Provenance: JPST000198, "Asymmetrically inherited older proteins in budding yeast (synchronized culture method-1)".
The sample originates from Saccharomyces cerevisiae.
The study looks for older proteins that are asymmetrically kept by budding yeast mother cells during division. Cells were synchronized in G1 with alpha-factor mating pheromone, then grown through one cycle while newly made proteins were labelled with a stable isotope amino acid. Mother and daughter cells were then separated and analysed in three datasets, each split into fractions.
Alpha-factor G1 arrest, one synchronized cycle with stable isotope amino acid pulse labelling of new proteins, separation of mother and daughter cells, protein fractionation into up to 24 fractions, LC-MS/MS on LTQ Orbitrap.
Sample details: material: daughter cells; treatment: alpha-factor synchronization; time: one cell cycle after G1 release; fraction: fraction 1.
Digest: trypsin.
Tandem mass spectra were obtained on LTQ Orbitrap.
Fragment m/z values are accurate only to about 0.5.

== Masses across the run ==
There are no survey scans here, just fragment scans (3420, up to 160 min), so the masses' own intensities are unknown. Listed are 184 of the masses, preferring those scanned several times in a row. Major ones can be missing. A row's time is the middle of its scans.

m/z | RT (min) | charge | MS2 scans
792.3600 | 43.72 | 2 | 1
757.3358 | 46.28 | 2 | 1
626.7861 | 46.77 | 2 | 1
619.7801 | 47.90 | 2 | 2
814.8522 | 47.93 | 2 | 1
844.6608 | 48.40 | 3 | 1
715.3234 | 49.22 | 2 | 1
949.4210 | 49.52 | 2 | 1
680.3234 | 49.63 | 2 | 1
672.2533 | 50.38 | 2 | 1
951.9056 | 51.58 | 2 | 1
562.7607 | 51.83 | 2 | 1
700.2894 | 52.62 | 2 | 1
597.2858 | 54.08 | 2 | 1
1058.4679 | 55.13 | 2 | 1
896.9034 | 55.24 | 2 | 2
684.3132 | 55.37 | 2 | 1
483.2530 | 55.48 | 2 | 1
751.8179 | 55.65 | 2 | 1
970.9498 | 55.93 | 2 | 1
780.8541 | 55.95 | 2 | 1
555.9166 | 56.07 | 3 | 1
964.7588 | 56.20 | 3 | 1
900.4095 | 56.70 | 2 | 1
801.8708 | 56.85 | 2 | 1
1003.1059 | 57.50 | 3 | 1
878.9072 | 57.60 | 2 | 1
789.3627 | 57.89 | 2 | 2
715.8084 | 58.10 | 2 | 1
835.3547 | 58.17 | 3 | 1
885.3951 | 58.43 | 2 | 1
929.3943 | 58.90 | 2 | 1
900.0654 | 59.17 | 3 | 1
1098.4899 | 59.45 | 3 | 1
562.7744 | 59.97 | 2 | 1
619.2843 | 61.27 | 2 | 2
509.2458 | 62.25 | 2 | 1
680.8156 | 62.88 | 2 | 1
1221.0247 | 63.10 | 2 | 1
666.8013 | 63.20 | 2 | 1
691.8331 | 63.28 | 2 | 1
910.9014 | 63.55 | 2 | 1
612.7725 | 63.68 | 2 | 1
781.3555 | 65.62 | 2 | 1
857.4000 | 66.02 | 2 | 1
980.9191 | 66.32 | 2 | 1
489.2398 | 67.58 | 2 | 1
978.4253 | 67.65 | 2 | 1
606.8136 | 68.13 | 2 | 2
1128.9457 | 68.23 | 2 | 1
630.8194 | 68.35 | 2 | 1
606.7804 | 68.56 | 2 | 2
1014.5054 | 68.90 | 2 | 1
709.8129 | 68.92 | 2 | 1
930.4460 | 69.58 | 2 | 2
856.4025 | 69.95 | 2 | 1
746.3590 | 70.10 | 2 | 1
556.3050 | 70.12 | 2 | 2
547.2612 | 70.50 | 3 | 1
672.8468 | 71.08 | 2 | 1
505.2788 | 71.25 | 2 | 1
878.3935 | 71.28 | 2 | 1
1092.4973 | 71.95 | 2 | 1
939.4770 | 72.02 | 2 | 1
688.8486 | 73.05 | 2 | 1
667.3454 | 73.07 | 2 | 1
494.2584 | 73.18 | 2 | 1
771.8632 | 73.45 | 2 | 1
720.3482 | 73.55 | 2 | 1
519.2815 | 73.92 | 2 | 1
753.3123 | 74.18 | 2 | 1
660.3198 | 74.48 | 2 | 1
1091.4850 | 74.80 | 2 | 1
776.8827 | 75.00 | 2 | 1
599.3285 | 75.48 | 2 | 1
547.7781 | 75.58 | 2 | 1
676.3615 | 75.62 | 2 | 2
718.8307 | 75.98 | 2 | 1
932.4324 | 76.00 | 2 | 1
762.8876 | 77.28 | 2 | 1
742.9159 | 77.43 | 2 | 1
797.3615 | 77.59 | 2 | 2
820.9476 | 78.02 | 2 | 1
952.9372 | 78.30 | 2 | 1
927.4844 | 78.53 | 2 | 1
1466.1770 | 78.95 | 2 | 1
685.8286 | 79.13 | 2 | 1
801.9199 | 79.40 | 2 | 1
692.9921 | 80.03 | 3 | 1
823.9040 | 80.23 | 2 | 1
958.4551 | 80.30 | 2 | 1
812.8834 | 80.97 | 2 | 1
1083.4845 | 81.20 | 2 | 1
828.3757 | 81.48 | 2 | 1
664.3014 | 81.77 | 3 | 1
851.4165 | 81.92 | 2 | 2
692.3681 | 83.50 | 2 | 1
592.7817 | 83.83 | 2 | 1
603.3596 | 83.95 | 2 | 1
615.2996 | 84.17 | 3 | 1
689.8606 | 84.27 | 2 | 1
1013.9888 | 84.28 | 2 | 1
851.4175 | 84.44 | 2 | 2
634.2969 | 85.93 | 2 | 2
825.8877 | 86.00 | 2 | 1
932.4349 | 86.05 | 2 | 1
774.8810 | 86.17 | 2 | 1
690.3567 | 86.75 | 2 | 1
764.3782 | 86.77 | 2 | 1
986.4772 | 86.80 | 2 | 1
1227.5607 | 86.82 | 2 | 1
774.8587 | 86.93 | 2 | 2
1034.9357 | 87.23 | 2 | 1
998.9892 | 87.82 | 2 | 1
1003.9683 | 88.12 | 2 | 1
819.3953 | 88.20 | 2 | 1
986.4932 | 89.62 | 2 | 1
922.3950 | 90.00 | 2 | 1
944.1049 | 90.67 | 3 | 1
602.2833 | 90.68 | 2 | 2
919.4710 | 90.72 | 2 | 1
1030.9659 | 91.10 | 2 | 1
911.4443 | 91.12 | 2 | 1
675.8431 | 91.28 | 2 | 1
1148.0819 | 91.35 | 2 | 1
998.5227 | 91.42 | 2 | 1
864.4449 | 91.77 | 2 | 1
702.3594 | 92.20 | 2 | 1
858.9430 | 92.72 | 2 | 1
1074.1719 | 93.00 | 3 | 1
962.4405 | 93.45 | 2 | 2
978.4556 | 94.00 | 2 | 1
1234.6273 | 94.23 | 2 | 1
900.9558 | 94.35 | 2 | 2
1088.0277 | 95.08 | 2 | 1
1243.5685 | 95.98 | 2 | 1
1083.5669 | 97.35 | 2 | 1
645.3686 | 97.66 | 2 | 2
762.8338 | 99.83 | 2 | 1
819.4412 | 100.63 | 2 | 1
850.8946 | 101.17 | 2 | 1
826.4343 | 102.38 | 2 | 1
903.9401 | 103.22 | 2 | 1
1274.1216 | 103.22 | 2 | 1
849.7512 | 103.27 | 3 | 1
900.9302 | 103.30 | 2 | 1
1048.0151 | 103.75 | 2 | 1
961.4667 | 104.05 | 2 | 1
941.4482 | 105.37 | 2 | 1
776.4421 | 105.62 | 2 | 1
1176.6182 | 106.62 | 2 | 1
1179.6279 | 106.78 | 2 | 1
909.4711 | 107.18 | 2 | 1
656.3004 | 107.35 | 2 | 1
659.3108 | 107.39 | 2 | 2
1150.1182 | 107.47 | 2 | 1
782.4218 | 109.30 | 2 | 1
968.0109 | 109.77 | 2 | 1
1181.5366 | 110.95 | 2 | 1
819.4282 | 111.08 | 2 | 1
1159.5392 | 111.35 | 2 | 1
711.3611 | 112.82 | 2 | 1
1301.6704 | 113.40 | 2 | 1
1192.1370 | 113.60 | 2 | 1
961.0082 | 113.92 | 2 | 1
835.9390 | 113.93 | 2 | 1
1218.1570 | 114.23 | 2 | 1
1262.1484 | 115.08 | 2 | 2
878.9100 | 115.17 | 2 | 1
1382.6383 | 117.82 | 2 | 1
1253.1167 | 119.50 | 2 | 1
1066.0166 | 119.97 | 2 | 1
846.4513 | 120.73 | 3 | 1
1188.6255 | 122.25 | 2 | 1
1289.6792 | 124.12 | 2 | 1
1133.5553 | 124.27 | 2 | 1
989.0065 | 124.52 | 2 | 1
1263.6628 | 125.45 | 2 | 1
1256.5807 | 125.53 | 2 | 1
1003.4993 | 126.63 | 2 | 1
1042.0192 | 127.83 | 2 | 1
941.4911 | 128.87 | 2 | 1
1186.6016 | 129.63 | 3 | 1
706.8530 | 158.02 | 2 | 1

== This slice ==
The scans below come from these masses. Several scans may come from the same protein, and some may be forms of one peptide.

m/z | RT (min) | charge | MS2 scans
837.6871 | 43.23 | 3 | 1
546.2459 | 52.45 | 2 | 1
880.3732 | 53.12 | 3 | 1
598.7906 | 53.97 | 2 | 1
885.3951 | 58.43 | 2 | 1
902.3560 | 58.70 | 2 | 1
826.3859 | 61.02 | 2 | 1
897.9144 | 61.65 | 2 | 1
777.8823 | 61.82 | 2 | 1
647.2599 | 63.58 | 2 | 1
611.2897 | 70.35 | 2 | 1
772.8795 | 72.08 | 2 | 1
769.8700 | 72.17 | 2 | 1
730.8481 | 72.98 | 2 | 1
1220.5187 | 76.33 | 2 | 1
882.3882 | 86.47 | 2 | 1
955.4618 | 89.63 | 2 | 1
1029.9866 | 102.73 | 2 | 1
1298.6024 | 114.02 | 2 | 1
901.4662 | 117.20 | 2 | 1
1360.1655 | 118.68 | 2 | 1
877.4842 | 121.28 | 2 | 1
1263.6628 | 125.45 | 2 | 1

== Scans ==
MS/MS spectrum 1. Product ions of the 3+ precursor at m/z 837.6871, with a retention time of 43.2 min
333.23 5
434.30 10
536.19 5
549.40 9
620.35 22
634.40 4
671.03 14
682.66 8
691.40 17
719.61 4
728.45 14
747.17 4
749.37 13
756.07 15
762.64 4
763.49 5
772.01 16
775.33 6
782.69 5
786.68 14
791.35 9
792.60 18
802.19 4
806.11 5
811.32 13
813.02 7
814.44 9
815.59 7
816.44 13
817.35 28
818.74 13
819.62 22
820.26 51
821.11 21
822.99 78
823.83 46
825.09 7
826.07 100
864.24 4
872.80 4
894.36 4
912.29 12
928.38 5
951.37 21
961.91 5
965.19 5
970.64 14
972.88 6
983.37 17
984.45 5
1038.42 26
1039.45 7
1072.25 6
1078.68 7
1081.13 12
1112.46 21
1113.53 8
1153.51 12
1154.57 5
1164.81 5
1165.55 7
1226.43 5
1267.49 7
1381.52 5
Possible identities:
#1 EPESEKETAENNDSDSEADTSVK - 0.99
From: Mitochondrial escape protein 2 (YME2, P32843)
Peak assignments: 333.23 y3+, 434.30 y4+, 549.40 y5+, 620.35 y6+, 749.37 y7+, 951.37 y9+, 1038.42 y10+, 1153.51 y11+, 1267.49 y12+, 634.40 y12++, 1381.52 y13+, 691.40 y13++, 756.07 y14++, 791.35 y15++, 970.64 y18++, 1078.68 y20++, 811.32 b7-H2O+, 912.29 b8-H2O+, 983.37 b9-H2O+, 1112.46 b10-H2O+, 1226.43 b11-H2O+, 671.03 b12-H2O++, 728.45 b13-H2O++, 772.01 b14-H2O++, 872.80 b16-H2O++, 972.88 b18-H2O++, 1081.13 b20-H2O++, 1154.57 y11+ 13C

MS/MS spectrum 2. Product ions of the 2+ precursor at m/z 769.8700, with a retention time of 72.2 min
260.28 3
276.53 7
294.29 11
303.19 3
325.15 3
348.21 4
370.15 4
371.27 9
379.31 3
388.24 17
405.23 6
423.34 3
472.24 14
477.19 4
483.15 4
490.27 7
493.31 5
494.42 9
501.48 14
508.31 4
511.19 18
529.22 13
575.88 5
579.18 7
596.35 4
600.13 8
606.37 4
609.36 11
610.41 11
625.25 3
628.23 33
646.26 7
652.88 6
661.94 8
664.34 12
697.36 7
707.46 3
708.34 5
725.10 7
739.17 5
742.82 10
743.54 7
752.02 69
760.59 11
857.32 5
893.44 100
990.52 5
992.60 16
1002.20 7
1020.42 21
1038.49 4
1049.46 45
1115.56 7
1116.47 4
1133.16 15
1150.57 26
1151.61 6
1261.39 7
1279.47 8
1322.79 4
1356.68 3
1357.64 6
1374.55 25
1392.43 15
Possible identities:
#1 ESGDTGVDNYLQIK - 0.99
From: Aldehyde dehydrogenase [NAD(P)+] 2 (ALD3, P54114)
Peak assignments: 260.28 y2+, 388.24 y3+, 501.48 y4+, 664.34 y5+, 893.44 y7+, 992.60 y8+, 1049.46 y9+, 1150.57 y10+, 575.88 y10++, 661.94 y12++, 490.27 b5+, 646.26 b7+, 1038.49 b10+, 1279.47 b12+, 370.15 y3-H2O+, 472.24 b5-H2O+, 529.22 b6-H2O+, 628.23 b7-H2O+, 857.32 b9-H2O+, 1020.42 b10-H2O+, 1374.55 b13-H2O+, 371.27 y3-NH3+ or b4-H2O+, 1151.61 y10+ 13C

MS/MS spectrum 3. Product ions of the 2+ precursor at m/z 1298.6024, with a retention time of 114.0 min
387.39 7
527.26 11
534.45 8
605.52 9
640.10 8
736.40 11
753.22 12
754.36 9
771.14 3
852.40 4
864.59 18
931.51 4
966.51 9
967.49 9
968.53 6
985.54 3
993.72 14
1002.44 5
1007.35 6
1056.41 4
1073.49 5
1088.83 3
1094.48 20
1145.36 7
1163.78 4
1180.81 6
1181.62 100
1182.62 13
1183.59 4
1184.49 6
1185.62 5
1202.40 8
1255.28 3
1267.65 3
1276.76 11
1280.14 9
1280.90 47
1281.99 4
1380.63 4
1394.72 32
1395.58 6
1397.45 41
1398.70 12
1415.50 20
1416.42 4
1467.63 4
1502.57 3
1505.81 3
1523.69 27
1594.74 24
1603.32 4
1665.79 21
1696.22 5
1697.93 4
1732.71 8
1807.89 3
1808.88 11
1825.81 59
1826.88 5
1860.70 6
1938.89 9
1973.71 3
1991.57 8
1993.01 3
Possible identities:
#1 ENEGDLIC[+57.0215]AAENVSTEQMAFLVR - 0.99
From: 3,4-dihydroxy-2-butanone 4-phosphate synthase (RIB3, Q99258)
Peak assignments: 387.39 y3+, 534.45 y4+, 605.52 y5+, 736.40 y6+, 864.59 y7+, 1094.48 y9+, 1181.62 y10+, 1394.72 y12+, 1523.69 y13+, 1594.74 y14+, 1665.79 y15+, 1825.81 y16+, 1938.89 y17+, 931.51 b8+, 1002.44 b9+, 1073.49 b10+, 1202.40 b11+, 1415.50 b13+, 1502.57 b14+, 1732.71 b16+, 1860.70 b17+, 1505.81 y13-H2O+, 1807.89 y16-H2O+, 1808.88 y16-NH3+, 527.26 b5-H2O+, 640.10 b6-H2O+, 1056.41 b10-NH3+, 1184.49 b11-H2O+, 1397.45 b13-H2O+, 1973.71 b18-H2O+, 753.22 b7-H2O+ or y13-H2O++, 1182.62 y10+ 13C, 1185.62 b11-H2O+ 13C, 1395.58 y12+ 13C, 1416.42 b13+ 13C, 1826.88 y16+ 13C

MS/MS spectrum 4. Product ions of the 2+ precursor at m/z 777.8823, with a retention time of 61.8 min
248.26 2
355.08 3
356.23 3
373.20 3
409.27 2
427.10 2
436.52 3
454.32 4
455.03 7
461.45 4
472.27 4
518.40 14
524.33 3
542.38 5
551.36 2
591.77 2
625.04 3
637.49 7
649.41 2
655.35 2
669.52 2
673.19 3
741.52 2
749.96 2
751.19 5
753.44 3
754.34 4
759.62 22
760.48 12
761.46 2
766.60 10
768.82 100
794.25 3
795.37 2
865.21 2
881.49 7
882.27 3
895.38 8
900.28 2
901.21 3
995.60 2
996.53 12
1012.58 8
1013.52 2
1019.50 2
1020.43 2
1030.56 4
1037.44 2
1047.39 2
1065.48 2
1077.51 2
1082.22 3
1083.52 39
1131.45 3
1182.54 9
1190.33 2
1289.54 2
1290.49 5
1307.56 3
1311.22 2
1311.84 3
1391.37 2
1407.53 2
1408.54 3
Possible identities:
#1 QDEVSTEELGNVTK[+6.0201] - 0.99
From: UBP3-associated protein BRE5 (BRE5, P53741)
Peak assignments: 524.33 y5+, 637.49 y6+, 766.60 y7+, 895.38 y8+, 996.53 y9+, 1083.52 y10+, 1182.54 y11+, 1311.84 y12+, 373.20 b3+, 472.27 b4+, 355.08 b3-H2O+, 356.23 b3-NH3+, 454.32 b4-H2O+, 768.82 precursor-H2O++

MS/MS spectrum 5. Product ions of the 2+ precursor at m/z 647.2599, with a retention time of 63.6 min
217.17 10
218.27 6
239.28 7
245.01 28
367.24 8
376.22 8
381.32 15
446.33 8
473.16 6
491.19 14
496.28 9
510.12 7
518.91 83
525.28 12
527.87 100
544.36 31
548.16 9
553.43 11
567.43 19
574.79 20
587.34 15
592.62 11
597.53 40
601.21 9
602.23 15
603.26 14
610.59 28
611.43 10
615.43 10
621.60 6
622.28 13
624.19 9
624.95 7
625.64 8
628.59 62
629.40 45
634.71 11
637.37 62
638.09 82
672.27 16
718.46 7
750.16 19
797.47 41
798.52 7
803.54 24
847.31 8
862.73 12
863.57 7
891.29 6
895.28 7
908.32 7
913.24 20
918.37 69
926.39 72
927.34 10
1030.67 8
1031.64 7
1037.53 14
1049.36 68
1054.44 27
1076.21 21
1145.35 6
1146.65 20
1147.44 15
Possible identities:
#1 DEMDMQYYAK - 0.99
From: Suppressor of glycerol defect protein 1 (SGD1, Q06132)
Peak assignments: 544.36 y4+, 672.27 y5+, 918.37 y7+, 1049.36 y8+, 525.28 y8++, 245.01 b2+, 491.19 b4+, 750.16 b6+, 913.24 b7+, 1076.21 b8+, 473.16 b4-H2O+, 895.28 b7-H2O+, 217.17 a2+, 638.09 precursor-H2O++

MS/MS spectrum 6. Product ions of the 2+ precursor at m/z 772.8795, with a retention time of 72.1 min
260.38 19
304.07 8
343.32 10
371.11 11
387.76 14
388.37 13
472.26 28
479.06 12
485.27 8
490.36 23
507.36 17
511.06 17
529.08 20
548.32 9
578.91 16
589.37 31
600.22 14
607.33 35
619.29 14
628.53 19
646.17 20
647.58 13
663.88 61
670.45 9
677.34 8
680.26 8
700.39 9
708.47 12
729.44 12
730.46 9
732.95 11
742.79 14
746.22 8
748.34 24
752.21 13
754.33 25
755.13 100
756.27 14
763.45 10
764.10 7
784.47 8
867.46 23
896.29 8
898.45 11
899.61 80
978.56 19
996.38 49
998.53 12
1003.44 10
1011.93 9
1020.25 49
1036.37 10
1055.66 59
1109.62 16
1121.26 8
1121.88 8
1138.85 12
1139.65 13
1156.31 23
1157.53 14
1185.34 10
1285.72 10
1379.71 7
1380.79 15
Relative to scan 2, the neutral mass is about 6.02 Da heavier. Recurring here: that scan's b7+. Shifted by that mass: scan 2's y4+ to 507.36, y5+ to 670.45, y7+ to 899.61, y8+ to 998.53, y9+ to 1055.66.
Possible identities:
#1 ESGDTGVDNYLQIK[+6.0201] - 0.99
From: Aldehyde dehydrogenase [NAD(P)+] 2 (ALD3, P54114)
Peak assignments: 507.36 y4+, 670.45 y5+, 784.47 y6+, 899.61 y7+, 998.53 y8+, 1055.66 y9+, 578.91 y10++, 708.47 y13++, 646.17 b7+, 1139.65 y10-NH3+, 371.11 b4-H2O+, 472.26 b5-H2O+, 529.08 b6-H2O+, 490.36 b5+ or y4-NH3+, 764.10 precursor-H2O++

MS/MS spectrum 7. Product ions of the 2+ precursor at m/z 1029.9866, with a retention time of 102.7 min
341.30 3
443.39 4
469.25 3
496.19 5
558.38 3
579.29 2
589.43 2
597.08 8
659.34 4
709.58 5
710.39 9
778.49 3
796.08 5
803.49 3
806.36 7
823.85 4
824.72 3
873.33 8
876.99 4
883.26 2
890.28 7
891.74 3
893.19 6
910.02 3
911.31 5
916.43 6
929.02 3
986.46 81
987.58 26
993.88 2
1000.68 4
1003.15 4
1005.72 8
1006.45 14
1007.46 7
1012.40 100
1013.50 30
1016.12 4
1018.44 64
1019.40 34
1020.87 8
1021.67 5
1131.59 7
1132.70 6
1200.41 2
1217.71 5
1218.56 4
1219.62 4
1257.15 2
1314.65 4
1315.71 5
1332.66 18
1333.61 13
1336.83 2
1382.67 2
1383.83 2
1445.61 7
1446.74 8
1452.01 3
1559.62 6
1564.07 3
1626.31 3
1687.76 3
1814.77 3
Possible identities:
#1 QGDAELINSIPDFYFSDK - 0.99
From: Vacuolar protein sorting-associated protein 54 (VPS54, Q12071)
Peak assignments: 496.19 y4+, 659.34 y5+, 806.36 y6+, 1018.44 y8+, 1131.59 y9+, 1332.66 y11+, 1445.61 y12+, 1687.76 y14+, 1200.41 y10-H2O+, 1314.65 y11-H2O+, 1315.71 y11-NH3+, 597.08 b6-NH3+, 710.39 b7-NH3+, 911.31 b9-NH3+, 1382.67 b13-H2O+, 1020.87 precursor-H2O++, 1019.40 y8+ 13C, 1132.70 y9+ 13C, 1333.61 y11+ 13C

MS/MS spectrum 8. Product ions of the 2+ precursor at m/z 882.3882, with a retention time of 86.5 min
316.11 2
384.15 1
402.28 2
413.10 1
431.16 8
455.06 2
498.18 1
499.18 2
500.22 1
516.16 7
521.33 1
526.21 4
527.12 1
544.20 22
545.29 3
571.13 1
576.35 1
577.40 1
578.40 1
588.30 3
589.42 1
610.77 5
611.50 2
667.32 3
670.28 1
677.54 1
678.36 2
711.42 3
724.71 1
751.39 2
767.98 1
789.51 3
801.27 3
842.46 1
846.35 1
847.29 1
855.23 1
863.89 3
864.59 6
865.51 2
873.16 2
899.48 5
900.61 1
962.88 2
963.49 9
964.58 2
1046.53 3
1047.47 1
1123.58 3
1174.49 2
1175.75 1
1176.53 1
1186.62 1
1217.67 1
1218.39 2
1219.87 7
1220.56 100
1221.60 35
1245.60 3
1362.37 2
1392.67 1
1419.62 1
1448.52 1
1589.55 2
Possible identities:
#1 DAEDIPC[+57.0215]PDYWGGLR - 0.99
From: Pyridoxamine 5'-phosphate oxidase (PDX3, P38075)
Peak assignments: 402.28 y4+, 588.30 y5+, 751.39 y6+, 963.49 y8+, 1123.58 y9+, 1220.56 y10+, 610.77 y10++, 667.32 y11++, 789.51 y13++, 431.16 b4+, 544.20 b5+, 801.27 b7+, 1589.55 b14+, 526.21 b5-H2O+, 516.16 a5+, 527.12 b5-H2O+ 13C, 545.29 b5+ 13C, 589.42 y5+ 13C, 964.58 y8+ 13C, 1221.60 y10+ 13C

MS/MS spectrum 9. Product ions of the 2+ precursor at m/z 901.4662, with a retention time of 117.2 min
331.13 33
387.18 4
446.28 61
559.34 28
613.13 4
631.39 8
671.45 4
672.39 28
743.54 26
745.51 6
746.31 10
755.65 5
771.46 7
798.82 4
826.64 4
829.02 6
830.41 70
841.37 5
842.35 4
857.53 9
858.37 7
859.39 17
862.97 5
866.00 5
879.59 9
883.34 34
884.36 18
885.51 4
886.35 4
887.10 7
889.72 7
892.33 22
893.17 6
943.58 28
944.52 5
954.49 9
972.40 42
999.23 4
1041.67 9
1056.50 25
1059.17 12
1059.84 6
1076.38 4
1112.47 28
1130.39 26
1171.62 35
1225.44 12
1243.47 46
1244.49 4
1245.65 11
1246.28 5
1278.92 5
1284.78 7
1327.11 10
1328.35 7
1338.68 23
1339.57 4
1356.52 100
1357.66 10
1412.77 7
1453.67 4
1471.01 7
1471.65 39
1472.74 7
Possible identities:
#1 MEEQLDLLSAILDPSK - 0.99
From: Mediator of RNA polymerase II transcription subunit 11 (MED11, Q99278)
Peak assignments: 331.13 y3+, 446.28 y4+, 559.34 y5+, 672.39 y6+, 743.54 y7+, 830.41 y8+, 943.58 y9+, 1056.50 y10+, 1171.62 y11+, 1284.78 y12+, 1412.77 y13+, 771.46 y14++, 631.39 b5+, 746.31 b6+, 859.39 b7+, 972.40 b8+, 1130.39 b10+, 1243.47 b11+, 1356.52 b12+, 1471.65 b13+, 613.13 b5-H2O+, 841.37 b7-H2O+, 954.49 b8-H2O+, 1112.47 b10-H2O+, 1225.44 b11-H2O+, 1338.68 b12-H2O+, 1453.67 b13-H2O+, 892.33 precursor-H2O++, 1244.49 b11+ 13C, 1357.66 b12+ 13C, 1472.74 b13+ 13C

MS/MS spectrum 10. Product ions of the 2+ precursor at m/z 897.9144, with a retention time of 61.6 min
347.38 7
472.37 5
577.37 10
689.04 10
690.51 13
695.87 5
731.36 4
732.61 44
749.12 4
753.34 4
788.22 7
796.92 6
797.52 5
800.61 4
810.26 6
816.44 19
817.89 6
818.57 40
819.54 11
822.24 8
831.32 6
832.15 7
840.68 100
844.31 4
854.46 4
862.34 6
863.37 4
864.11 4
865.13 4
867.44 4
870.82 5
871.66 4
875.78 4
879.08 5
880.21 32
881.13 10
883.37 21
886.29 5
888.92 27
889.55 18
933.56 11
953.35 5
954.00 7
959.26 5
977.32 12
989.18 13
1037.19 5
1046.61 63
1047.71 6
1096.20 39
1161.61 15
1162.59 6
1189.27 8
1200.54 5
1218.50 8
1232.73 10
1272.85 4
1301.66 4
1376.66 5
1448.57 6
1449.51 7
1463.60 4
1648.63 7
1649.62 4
Possible identities:
#1 DSESSQDLDKLTEAEK - 0.99
From: Tyrosine-protein phosphatase YVH1 (YVH1, Q02256)
Peak assignments: 347.38 y3+, 577.37 y5+, 690.51 y6+, 818.57 y7+, 933.56 y8+, 1046.61 y9+, 1161.61 y10+, 1376.66 y12+, 689.04 y12++, 732.61 y13++, 796.92 y14++, 840.68 y15++, 862.34 b8+, 977.32 b9+, 1218.50 b11+, 1448.57 b13+, 1648.63 b15+, 731.36 b7-H2O+, 844.31 b8-H2O+, 1200.54 b11-H2O+, 1301.66 b12-H2O+, 888.92 precursor-H2O++, 819.54 y7+ 13C, 863.37 b8+ 13C, 1047.71 y9+ 13C, 1162.59 y10+ 13C, 1649.62 b15+ 13C

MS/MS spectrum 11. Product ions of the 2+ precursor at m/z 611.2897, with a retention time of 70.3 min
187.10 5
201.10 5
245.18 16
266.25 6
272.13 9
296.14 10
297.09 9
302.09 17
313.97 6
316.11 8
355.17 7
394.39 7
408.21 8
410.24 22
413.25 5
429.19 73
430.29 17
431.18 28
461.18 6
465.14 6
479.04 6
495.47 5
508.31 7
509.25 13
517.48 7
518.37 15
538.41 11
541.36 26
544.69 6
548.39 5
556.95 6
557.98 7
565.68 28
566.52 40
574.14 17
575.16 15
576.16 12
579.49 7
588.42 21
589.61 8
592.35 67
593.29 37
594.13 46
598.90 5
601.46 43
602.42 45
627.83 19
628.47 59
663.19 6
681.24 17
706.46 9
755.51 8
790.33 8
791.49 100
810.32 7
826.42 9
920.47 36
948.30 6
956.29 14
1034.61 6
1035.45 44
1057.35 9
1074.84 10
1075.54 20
Possible identities:
#1 DADEYSFQLK[+6.0201] - 0.99
From: Protein phosphatase 2C homolog 7, mitochondrial (PTC7, P38797)
Peak assignments: 266.25 y2+, 394.39 y3+, 541.36 y4+, 628.47 y5+, 791.49 y6+, 920.47 y7+, 1035.45 y8+, 518.37 y8++, 187.10 b2+, 302.09 b3+, 431.18 b4+, 594.13 b5+, 681.24 b6+, 956.29 b8+, 509.25 y8-H2O++, 413.25 b4-H2O+, 663.19 b6-H2O+, 810.32 b7-H2O+, 602.42 precursor-H2O++

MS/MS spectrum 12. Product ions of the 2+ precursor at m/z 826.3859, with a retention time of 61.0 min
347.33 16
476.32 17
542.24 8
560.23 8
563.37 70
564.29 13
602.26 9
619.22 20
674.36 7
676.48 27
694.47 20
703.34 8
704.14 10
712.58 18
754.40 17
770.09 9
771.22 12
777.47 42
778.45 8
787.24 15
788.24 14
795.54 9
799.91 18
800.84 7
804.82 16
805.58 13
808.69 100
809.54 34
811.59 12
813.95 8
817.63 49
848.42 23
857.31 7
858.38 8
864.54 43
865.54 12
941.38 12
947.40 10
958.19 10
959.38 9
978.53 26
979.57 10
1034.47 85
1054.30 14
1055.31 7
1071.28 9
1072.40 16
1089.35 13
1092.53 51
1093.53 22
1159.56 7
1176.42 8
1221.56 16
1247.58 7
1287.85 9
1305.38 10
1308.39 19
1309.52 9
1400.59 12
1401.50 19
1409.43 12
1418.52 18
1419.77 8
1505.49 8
Possible identities:
#1 LDDSENNSTLSEISK - 0.99
From: Suppressor of glycerol defect protein 1 (SGD1, Q06132)
Peak assignments: 347.33 y3+, 476.32 y4+, 563.37 y5+, 676.48 y6+, 777.47 y7+, 864.54 y8+, 978.53 y9+, 1092.53 y10+, 1221.56 y11+, 712.58 y13++, 770.09 y14++, 560.23 b5+, 674.36 b6+, 1089.35 b10+, 1176.42 b11+, 1305.38 b12+, 1418.52 b13+, 1505.49 b14+, 703.34 y13-H2O++, 542.24 b5-H2O+, 771.22 b7-NH3+, 857.31 b8-H2O+, 858.38 b8-NH3+, 1072.40 b10-NH3+, 1159.56 b11-NH3+, 1400.59 b13-H2O+, 1401.50 b13-NH3+, 817.63 precursor-H2O++, 564.29 y5+ 13C, 778.45 y7+ 13C, 865.54 y8+ 13C, 979.57 y9+ 13C, 1093.53 y10+ 13C

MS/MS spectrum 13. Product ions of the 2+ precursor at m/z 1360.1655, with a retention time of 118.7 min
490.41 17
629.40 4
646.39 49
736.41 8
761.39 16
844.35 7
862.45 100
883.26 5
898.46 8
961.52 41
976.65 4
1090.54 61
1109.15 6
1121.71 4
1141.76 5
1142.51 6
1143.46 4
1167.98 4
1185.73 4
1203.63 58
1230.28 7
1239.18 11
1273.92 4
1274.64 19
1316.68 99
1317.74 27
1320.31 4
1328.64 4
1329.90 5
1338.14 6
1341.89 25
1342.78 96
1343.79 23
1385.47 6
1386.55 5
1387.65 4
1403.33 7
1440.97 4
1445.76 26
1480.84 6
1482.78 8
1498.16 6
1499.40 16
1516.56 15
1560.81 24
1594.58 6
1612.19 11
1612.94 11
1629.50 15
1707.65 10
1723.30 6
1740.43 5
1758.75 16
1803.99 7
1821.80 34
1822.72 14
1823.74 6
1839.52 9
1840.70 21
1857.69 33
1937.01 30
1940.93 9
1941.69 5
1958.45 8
Possible identities:
#1 IENQQGLDNFDEILEVTDGVMIAR - 0.99
From: Pyruvate kinase 2 (PYK2, P52489)
Peak assignments: 490.41 y4+, 646.39 y6+, 761.39 y7+, 862.45 y8+, 961.52 y9+, 1090.54 y10+, 1203.63 y11+, 1316.68 y12+, 1445.76 y13+, 1560.81 y14+, 1821.80 y16+, 1937.01 y17+, 1239.18 y22++, 898.46 b8+, 1274.64 b11+, 1516.56 b13+, 1758.75 b15+, 1857.69 b16+, 629.40 y6-NH3+, 844.35 y8-H2O+, 1185.73 y11-H2O+, 1803.99 y16-H2O+, 1109.15 y20-H2O++, 1230.28 y22-H2O++, 1142.51 b10-NH3+, 1385.47 b12-H2O+, 1940.93 b17-H2O+, 1143.46 b10-NH3+ 13C, 1317.74 y12+ 13C, 1822.72 y16+ 13C

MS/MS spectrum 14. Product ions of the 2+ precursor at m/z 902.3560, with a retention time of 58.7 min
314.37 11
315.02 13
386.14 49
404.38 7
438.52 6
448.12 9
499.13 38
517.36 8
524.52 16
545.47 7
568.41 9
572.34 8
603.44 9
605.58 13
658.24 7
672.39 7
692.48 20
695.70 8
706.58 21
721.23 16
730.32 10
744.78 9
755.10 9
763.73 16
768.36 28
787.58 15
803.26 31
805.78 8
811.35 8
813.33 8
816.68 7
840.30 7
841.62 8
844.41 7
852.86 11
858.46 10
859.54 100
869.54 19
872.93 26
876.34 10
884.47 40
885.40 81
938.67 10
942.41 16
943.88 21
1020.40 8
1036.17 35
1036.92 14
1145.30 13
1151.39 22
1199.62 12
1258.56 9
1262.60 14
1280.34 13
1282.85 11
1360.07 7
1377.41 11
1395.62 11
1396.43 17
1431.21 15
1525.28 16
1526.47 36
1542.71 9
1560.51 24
Possible identities:
#1 NYMDEDTNESMTEPK - 0.99
From: Protein GDS1 (GDS1, P41913)
Peak assignments: 692.48 y6+, 1036.17 y9+, 1151.39 y10+, 1280.34 y11+, 1395.62 y12+, 1526.47 y13+, 763.73 y13++, 768.36 b6+, 1199.62 b10+, 1560.51 b13+

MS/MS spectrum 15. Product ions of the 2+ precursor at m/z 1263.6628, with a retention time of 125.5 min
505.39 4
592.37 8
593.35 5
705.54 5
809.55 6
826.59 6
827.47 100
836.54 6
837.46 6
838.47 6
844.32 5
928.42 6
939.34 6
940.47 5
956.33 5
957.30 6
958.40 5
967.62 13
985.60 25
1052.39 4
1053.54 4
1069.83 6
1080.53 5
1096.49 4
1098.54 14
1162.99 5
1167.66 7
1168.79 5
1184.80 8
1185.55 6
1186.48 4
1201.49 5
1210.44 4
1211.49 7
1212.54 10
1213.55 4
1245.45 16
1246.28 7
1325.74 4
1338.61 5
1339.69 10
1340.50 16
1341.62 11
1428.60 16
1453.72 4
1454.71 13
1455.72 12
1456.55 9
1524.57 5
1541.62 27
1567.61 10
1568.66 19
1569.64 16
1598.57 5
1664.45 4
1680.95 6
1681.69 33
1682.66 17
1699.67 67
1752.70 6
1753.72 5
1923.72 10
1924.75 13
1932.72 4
Possible identities:
#1 DYVNQLNQILQVLGTPPDETLR - 0.60
#2 something unlisted - 0.40
From: Mitogen-activated protein kinase SLT2/MPK1 (SLT2, Q00772), if the peptide is right
Peak assignments: 827.47 y7+, 928.42 y8+, 985.60 y9+, 1098.54 y10+, 1325.74 y12+, 1201.49 b10+, 1428.60 b12+, 1541.62 b13+, 1699.67 b15+, 1080.53 y10-H2O+, 957.30 b8-H2O+, 1681.69 b15-H2O+, 592.37 a5+, 1682.66 b15-H2O+ 13C

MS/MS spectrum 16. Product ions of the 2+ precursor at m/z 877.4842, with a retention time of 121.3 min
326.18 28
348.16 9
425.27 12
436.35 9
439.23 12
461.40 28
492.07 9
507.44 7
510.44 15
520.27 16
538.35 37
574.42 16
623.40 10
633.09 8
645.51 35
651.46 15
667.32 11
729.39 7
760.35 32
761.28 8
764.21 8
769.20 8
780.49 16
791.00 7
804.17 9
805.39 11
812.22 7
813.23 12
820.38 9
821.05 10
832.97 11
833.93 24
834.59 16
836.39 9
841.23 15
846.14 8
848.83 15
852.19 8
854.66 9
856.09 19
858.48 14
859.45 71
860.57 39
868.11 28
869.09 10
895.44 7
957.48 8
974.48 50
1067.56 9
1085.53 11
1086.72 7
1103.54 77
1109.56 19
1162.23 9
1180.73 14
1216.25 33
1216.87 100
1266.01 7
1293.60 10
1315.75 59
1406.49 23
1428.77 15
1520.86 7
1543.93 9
Possible identities:
#1 IPDIVLEDVDALLNSK - 0.99
From: Enhancer of polycomb-like protein 1 (EPL1, P43572)
Peak assignments: 348.16 y3+, 461.40 y4+, 574.42 y5+, 645.51 y6+, 760.35 y7+, 859.45 y8+, 974.48 y9+, 1103.54 y10+, 1216.87 y11+, 1315.75 y12+, 1428.77 y13+, 1543.93 y14+, 821.05 y15++, 326.18 b3+, 439.23 b4+, 538.35 b5+, 651.46 b6+, 780.49 b7+, 895.44 b8+, 1109.56 b10+, 1180.73 b11+, 1293.60 b12+, 1520.86 b14+, 957.48 y9-NH3+, 1085.53 y10-H2O+, 520.27 b5-H2O+, 623.40 a6+, 761.28 y7+ 13C, 860.57 y8+ 13C, 1086.72 y10-H2O+ 13C

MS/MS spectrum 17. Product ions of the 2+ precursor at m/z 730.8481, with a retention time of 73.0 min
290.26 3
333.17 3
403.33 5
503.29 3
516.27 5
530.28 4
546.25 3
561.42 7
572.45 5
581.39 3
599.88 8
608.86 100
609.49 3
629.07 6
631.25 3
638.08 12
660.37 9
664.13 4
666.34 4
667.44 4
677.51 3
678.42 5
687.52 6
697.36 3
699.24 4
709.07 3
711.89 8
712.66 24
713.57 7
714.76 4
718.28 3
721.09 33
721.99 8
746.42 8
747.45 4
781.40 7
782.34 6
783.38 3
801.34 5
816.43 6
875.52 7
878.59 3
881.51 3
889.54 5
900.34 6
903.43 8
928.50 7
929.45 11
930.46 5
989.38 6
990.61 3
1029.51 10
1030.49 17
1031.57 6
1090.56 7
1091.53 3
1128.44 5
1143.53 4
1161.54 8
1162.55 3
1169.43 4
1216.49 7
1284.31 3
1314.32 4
Possible identities:
#1 DEPSESGVVEVWK - 0.99
From: Uncharacterized protein YCR016W (YCR016W, P25617)
Peak assignments: 333.17 y2+, 561.42 y4+, 660.37 y5+, 816.43 y7+, 903.43 y8+, 1216.49 y11+, 608.86 y11++, 801.34 b8+, 900.34 b9+, 1029.51 b10+, 1128.44 b11+, 599.88 y11-H2O++, 530.28 a5+

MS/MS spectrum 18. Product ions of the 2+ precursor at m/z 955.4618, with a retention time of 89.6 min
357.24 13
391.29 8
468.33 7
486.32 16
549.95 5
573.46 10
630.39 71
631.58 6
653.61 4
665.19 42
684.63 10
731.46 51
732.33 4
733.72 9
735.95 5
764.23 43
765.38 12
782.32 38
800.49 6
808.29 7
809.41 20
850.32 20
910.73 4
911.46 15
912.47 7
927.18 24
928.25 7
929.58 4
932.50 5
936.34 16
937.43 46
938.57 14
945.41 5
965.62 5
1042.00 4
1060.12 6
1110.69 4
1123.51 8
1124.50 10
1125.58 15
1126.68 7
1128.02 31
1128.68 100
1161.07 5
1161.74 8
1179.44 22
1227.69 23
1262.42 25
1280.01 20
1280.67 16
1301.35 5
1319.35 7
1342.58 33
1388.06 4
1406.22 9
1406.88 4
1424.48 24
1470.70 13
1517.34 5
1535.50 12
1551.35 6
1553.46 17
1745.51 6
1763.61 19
Possible identities:
#1 EYFQDVYDLTGSEPIK[+6.0201] - 0.90
From: Fatty acid synthase subunit beta (FAS1, P07149)
Peak assignments: 850.32 y8+, 965.62 y9+, 1128.68 y10+, 1227.69 y11+, 1342.58 y12+, 1470.70 y13+, 735.95 y13++, 809.41 y14++, 782.32 b6+, 945.41 b7+, 1110.69 y10-H2O+, 800.49 y14-H2O++, 665.19 b5-H2O+, 764.23 b6-H2O+, 927.18 b7-H2O+

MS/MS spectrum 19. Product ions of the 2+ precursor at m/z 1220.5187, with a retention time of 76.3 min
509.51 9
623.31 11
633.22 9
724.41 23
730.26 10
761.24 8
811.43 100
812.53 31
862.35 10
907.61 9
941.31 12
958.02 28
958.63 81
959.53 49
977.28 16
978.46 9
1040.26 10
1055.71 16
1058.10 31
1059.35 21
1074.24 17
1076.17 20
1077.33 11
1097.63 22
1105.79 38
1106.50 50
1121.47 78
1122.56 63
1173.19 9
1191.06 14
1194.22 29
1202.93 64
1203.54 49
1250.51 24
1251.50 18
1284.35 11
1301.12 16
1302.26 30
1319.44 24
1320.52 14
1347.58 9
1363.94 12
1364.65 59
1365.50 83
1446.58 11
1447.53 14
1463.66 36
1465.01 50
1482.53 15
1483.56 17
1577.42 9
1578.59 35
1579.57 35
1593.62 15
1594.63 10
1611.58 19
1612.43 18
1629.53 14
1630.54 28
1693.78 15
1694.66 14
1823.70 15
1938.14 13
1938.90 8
Possible identities:
#1 TQTGDDEDDVNEYFSTNNLEK[+6.0201] - 0.99
From: ATP-dependent RNA helicase DBP10 (DBP10, Q12389)
Peak assignments: 623.31 y5+, 724.41 y6+, 811.43 y7+, 958.63 y8+, 1121.47 y9+, 1250.51 y10+, 1364.65 y11+, 1463.66 y12+, 1578.59 y13+, 1693.78 y14+, 1055.71 y18++, 1105.79 y19++, 862.35 b8+, 977.28 b9+, 1076.17 b10+, 1319.44 b12+, 1482.53 b13+, 1629.53 b14+, 1347.58 y11-NH3+, 1446.58 y12-NH3+, 730.26 b7-NH3+, 1059.35 b10-NH3+, 1611.58 b14-H2O+, 812.53 y7+ 13C, 959.53 y8+ 13C, 978.46 b9+ 13C, 1077.33 b10+ 13C, 1122.56 y9+ 13C, 1251.50 y10+ 13C, 1320.52 b12+ 13C, 1483.56 b13+ 13C, 1579.57 y13+ 13C, 1612.43 b14-H2O+ 13C, 1694.66 y14+ 13C

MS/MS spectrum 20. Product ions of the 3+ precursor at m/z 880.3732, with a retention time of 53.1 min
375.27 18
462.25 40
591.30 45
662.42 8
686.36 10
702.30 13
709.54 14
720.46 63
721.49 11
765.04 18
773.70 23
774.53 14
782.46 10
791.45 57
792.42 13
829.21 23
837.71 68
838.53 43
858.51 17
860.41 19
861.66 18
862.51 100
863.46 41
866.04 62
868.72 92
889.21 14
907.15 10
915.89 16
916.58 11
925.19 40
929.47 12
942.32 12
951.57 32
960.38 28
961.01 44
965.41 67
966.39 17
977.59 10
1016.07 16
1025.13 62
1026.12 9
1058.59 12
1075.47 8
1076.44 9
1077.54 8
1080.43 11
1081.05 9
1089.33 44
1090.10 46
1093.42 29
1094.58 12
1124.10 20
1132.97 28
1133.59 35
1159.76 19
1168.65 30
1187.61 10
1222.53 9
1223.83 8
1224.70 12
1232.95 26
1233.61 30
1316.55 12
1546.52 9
Possible identities:
#1 KEVEAEGDAEEETEQSSAEESAER - 0.99
From: Uncharacterized protein YGR130C (YGR130C, P53278)
Peak assignments: 375.27 y3+, 462.25 y4+, 591.30 y5+, 720.46 y6+, 965.41 y9+, 1093.42 y10+, 1222.53 y11+, 662.42 y12++, 977.59 y18++, 686.36 b6+, 858.51 b8+, 929.47 b9+, 1058.59 b10+, 1187.61 b11+, 1316.55 b12+, 709.54 b13++, 1546.52 b14+, 773.70 b14++, 837.71 b15++, 925.19 b17++, 960.38 b18++, 1025.13 b19++, 1089.33 b20++, 1168.65 b22++, 1232.95 b23++, 702.30 y6-H2O+, 860.41 y8-H2O+, 1075.47 y10-H2O+, 1076.44 y10-NH3+, 782.46 y14-H2O++, 765.04 b14-H2O++, 915.89 b17-H2O++, 951.57 b18-H2O++, 1016.07 b19-H2O++, 1080.43 b20-H2O++, 1124.10 b21-H2O++, 791.45 y7+ or y14++, 1132.97 b21++ or y21-H2O++, 721.49 y6+ 13C, 966.39 y9+ 13C, 1094.58 y10+ 13C

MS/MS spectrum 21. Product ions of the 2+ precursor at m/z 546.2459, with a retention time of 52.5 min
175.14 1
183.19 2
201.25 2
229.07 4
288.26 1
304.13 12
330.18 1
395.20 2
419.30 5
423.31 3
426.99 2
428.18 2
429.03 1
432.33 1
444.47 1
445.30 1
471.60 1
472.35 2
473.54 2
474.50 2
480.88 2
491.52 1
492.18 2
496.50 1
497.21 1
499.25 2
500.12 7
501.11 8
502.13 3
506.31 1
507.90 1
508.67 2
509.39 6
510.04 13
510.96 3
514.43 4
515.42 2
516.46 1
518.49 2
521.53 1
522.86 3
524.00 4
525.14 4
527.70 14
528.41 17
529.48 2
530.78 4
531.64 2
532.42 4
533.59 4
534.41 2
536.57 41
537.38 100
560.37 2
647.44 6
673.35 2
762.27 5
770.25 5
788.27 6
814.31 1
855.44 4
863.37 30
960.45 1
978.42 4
Possible identities:
#1 IDTDDIDER - 0.99
From: Pre-mRNA-splicing factor URN1 (URN1, Q06525)
Peak assignments: 304.13 y2+, 419.30 y3+, 647.44 y5+, 762.27 y6+, 863.37 y7+, 978.42 y8+, 229.07 b2+, 788.27 b7+, 770.25 b7-H2O+, 537.38 precursor-H2O++

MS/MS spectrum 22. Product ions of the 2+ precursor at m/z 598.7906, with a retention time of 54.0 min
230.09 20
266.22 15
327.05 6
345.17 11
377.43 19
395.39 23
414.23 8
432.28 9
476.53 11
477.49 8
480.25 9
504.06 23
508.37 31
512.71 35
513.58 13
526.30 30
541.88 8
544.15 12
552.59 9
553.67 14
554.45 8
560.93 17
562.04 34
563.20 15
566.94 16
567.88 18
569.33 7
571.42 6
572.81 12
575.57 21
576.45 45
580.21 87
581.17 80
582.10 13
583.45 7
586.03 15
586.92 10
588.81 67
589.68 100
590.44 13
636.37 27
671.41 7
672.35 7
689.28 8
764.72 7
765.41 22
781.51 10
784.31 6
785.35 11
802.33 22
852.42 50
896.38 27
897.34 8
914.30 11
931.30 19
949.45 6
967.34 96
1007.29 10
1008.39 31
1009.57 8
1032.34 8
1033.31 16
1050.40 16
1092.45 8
Possible identities:
#1 NDDSEQIELK[+6.0201] - 0.99
From: Uncharacterized protein YCR016W (YCR016W, P25617)
Peak assignments: 266.22 y2+, 508.37 y4+, 636.37 y5+, 765.41 y6+, 852.42 y7+, 967.34 y8+, 541.88 y9++, 230.09 b2+, 345.17 b3+, 689.28 b6+, 802.33 b7+, 931.30 b8+, 949.45 y8-H2O+, 327.05 b3-H2O+, 414.23 b4-H2O+, 544.15 b5-NH3+, 784.31 b7-H2O+, 785.35 b7-NH3+, 914.30 b8-NH3+, 589.68 precursor-H2O++

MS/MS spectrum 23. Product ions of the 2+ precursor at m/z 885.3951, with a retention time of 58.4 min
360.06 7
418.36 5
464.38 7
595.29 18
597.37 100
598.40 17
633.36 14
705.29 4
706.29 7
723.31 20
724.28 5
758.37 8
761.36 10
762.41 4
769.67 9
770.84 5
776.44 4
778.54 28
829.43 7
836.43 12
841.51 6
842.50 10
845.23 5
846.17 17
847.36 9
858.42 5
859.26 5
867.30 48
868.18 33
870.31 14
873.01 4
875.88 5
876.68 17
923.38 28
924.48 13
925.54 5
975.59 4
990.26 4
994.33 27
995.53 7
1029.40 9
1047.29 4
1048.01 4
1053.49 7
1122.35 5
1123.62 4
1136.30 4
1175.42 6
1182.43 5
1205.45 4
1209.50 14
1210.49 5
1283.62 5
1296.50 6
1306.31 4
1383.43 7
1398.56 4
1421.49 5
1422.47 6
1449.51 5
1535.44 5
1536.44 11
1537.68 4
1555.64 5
Possible identities:
#1 TLGDSSSQASLQMDDSK - 0.99
From: Inositol hexakisphosphate kinase 1 (KCS1, Q12494)
Peak assignments: 464.38 y4+, 595.29 y5+, 723.31 y6+, 836.43 y7+, 923.38 y8+, 994.33 y9+, 1122.35 y10+, 1209.50 y11+, 1296.50 y12+, 1555.64 y15+, 778.54 y15++, 776.44 b8+, 1047.29 b11+, 1175.42 b12+, 1421.49 b14+, 1536.44 b15+, 705.29 y6-H2O+, 706.29 y6-NH3+, 758.37 b8-H2O+, 829.43 b9-H2O+, 1029.40 b11-H2O+, 876.68 precursor-H2O++, 724.28 y6+ 13C, 924.48 y8+ 13C, 995.53 y9+ 13C, 1210.49 y11+ 13C

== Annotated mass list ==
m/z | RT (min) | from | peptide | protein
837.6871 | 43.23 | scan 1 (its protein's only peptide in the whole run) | EPESEKETAENNDSDSEADTSVK | YME2 (rests on one peptide)
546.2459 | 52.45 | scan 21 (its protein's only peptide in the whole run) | IDTDDIDER | URN1 (rests on one peptide)
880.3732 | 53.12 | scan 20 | KEVEAEGDAEEETEQSSAEESAER | YGR130C
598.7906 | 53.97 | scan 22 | NDDSEQIELK[+6.0201] | YCR016W
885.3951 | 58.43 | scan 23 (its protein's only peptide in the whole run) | TLGDSSSQASLQMDDSK | KCS1 (rests on one peptide)
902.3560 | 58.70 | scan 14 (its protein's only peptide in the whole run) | NYMDEDTNESMTEPK | GDS1 (rests on one peptide)
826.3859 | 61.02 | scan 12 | LDDSENNSTLSEISK | SGD1
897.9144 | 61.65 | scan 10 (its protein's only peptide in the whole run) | DSESSQDLDKLTEAEK | YVH1 (rests on one peptide)
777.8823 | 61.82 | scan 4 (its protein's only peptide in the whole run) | QDEVSTEELGNVTK[+6.0201] | BRE5 (rests on one peptide)
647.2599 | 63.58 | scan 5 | DEMDMQYYAK | SGD1
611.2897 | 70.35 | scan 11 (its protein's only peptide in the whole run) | DADEYSFQLK[+6.0201] | PTC7 (rests on one peptide)
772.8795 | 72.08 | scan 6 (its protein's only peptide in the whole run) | ESGDTGVDNYLQIK[+6.0201] | ALD3 (rests on one peptide)
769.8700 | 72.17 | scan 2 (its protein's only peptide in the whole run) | ESGDTGVDNYLQIK | ALD3 (rests on one peptide)
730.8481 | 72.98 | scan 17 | DEPSESGVVEVWK | YCR016W
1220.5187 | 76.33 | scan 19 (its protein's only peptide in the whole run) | TQTGDDEDDVNEYFSTNNLEK[+6.0201] | DBP10 (rests on one peptide)
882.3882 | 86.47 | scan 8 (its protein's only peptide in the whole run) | DAEDIPC[+57.0215]PDYWGGLR | PDX3 (rests on one peptide)
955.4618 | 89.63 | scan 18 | EYFQDVYDLTGSEPIK[+6.0201] | FAS1
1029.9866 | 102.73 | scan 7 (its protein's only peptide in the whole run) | QGDAELINSIPDFYFSDK | VPS54 (rests on one peptide)
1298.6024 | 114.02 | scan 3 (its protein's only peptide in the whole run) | ENEGDLIC[+57.0215]AAENVSTEQMAFLVR | RIB3 (rests on one peptide)
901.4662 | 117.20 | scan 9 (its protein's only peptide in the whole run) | MEEQLDLLSAILDPSK | MED11 (rests on one peptide)
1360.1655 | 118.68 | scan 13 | IENQQGLDNFDEILEVTDGVMIAR | PYK2
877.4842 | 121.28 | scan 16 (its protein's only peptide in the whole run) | IPDIVLEDVDALLNSK | EPL1 (rests on one peptide)
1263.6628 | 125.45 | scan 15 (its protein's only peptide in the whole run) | DYVNQLNQILQVLGTPPDETLR (uncertain) | SLT2, if the peptide is right (rests on one peptide)

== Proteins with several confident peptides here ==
- Scans 5 and 12: 2 peptides of Suppressor of glycerol defect protein 1 (SGD1, Q06132). These scans cover residues 193-202 and 322-336 of its 899 residues.
- Scans 17 and 22: 2 peptides of Uncharacterized protein YCR016W (YCR016W, P25617). These scans cover residues 137-149 and 275-284 of its 290 residues.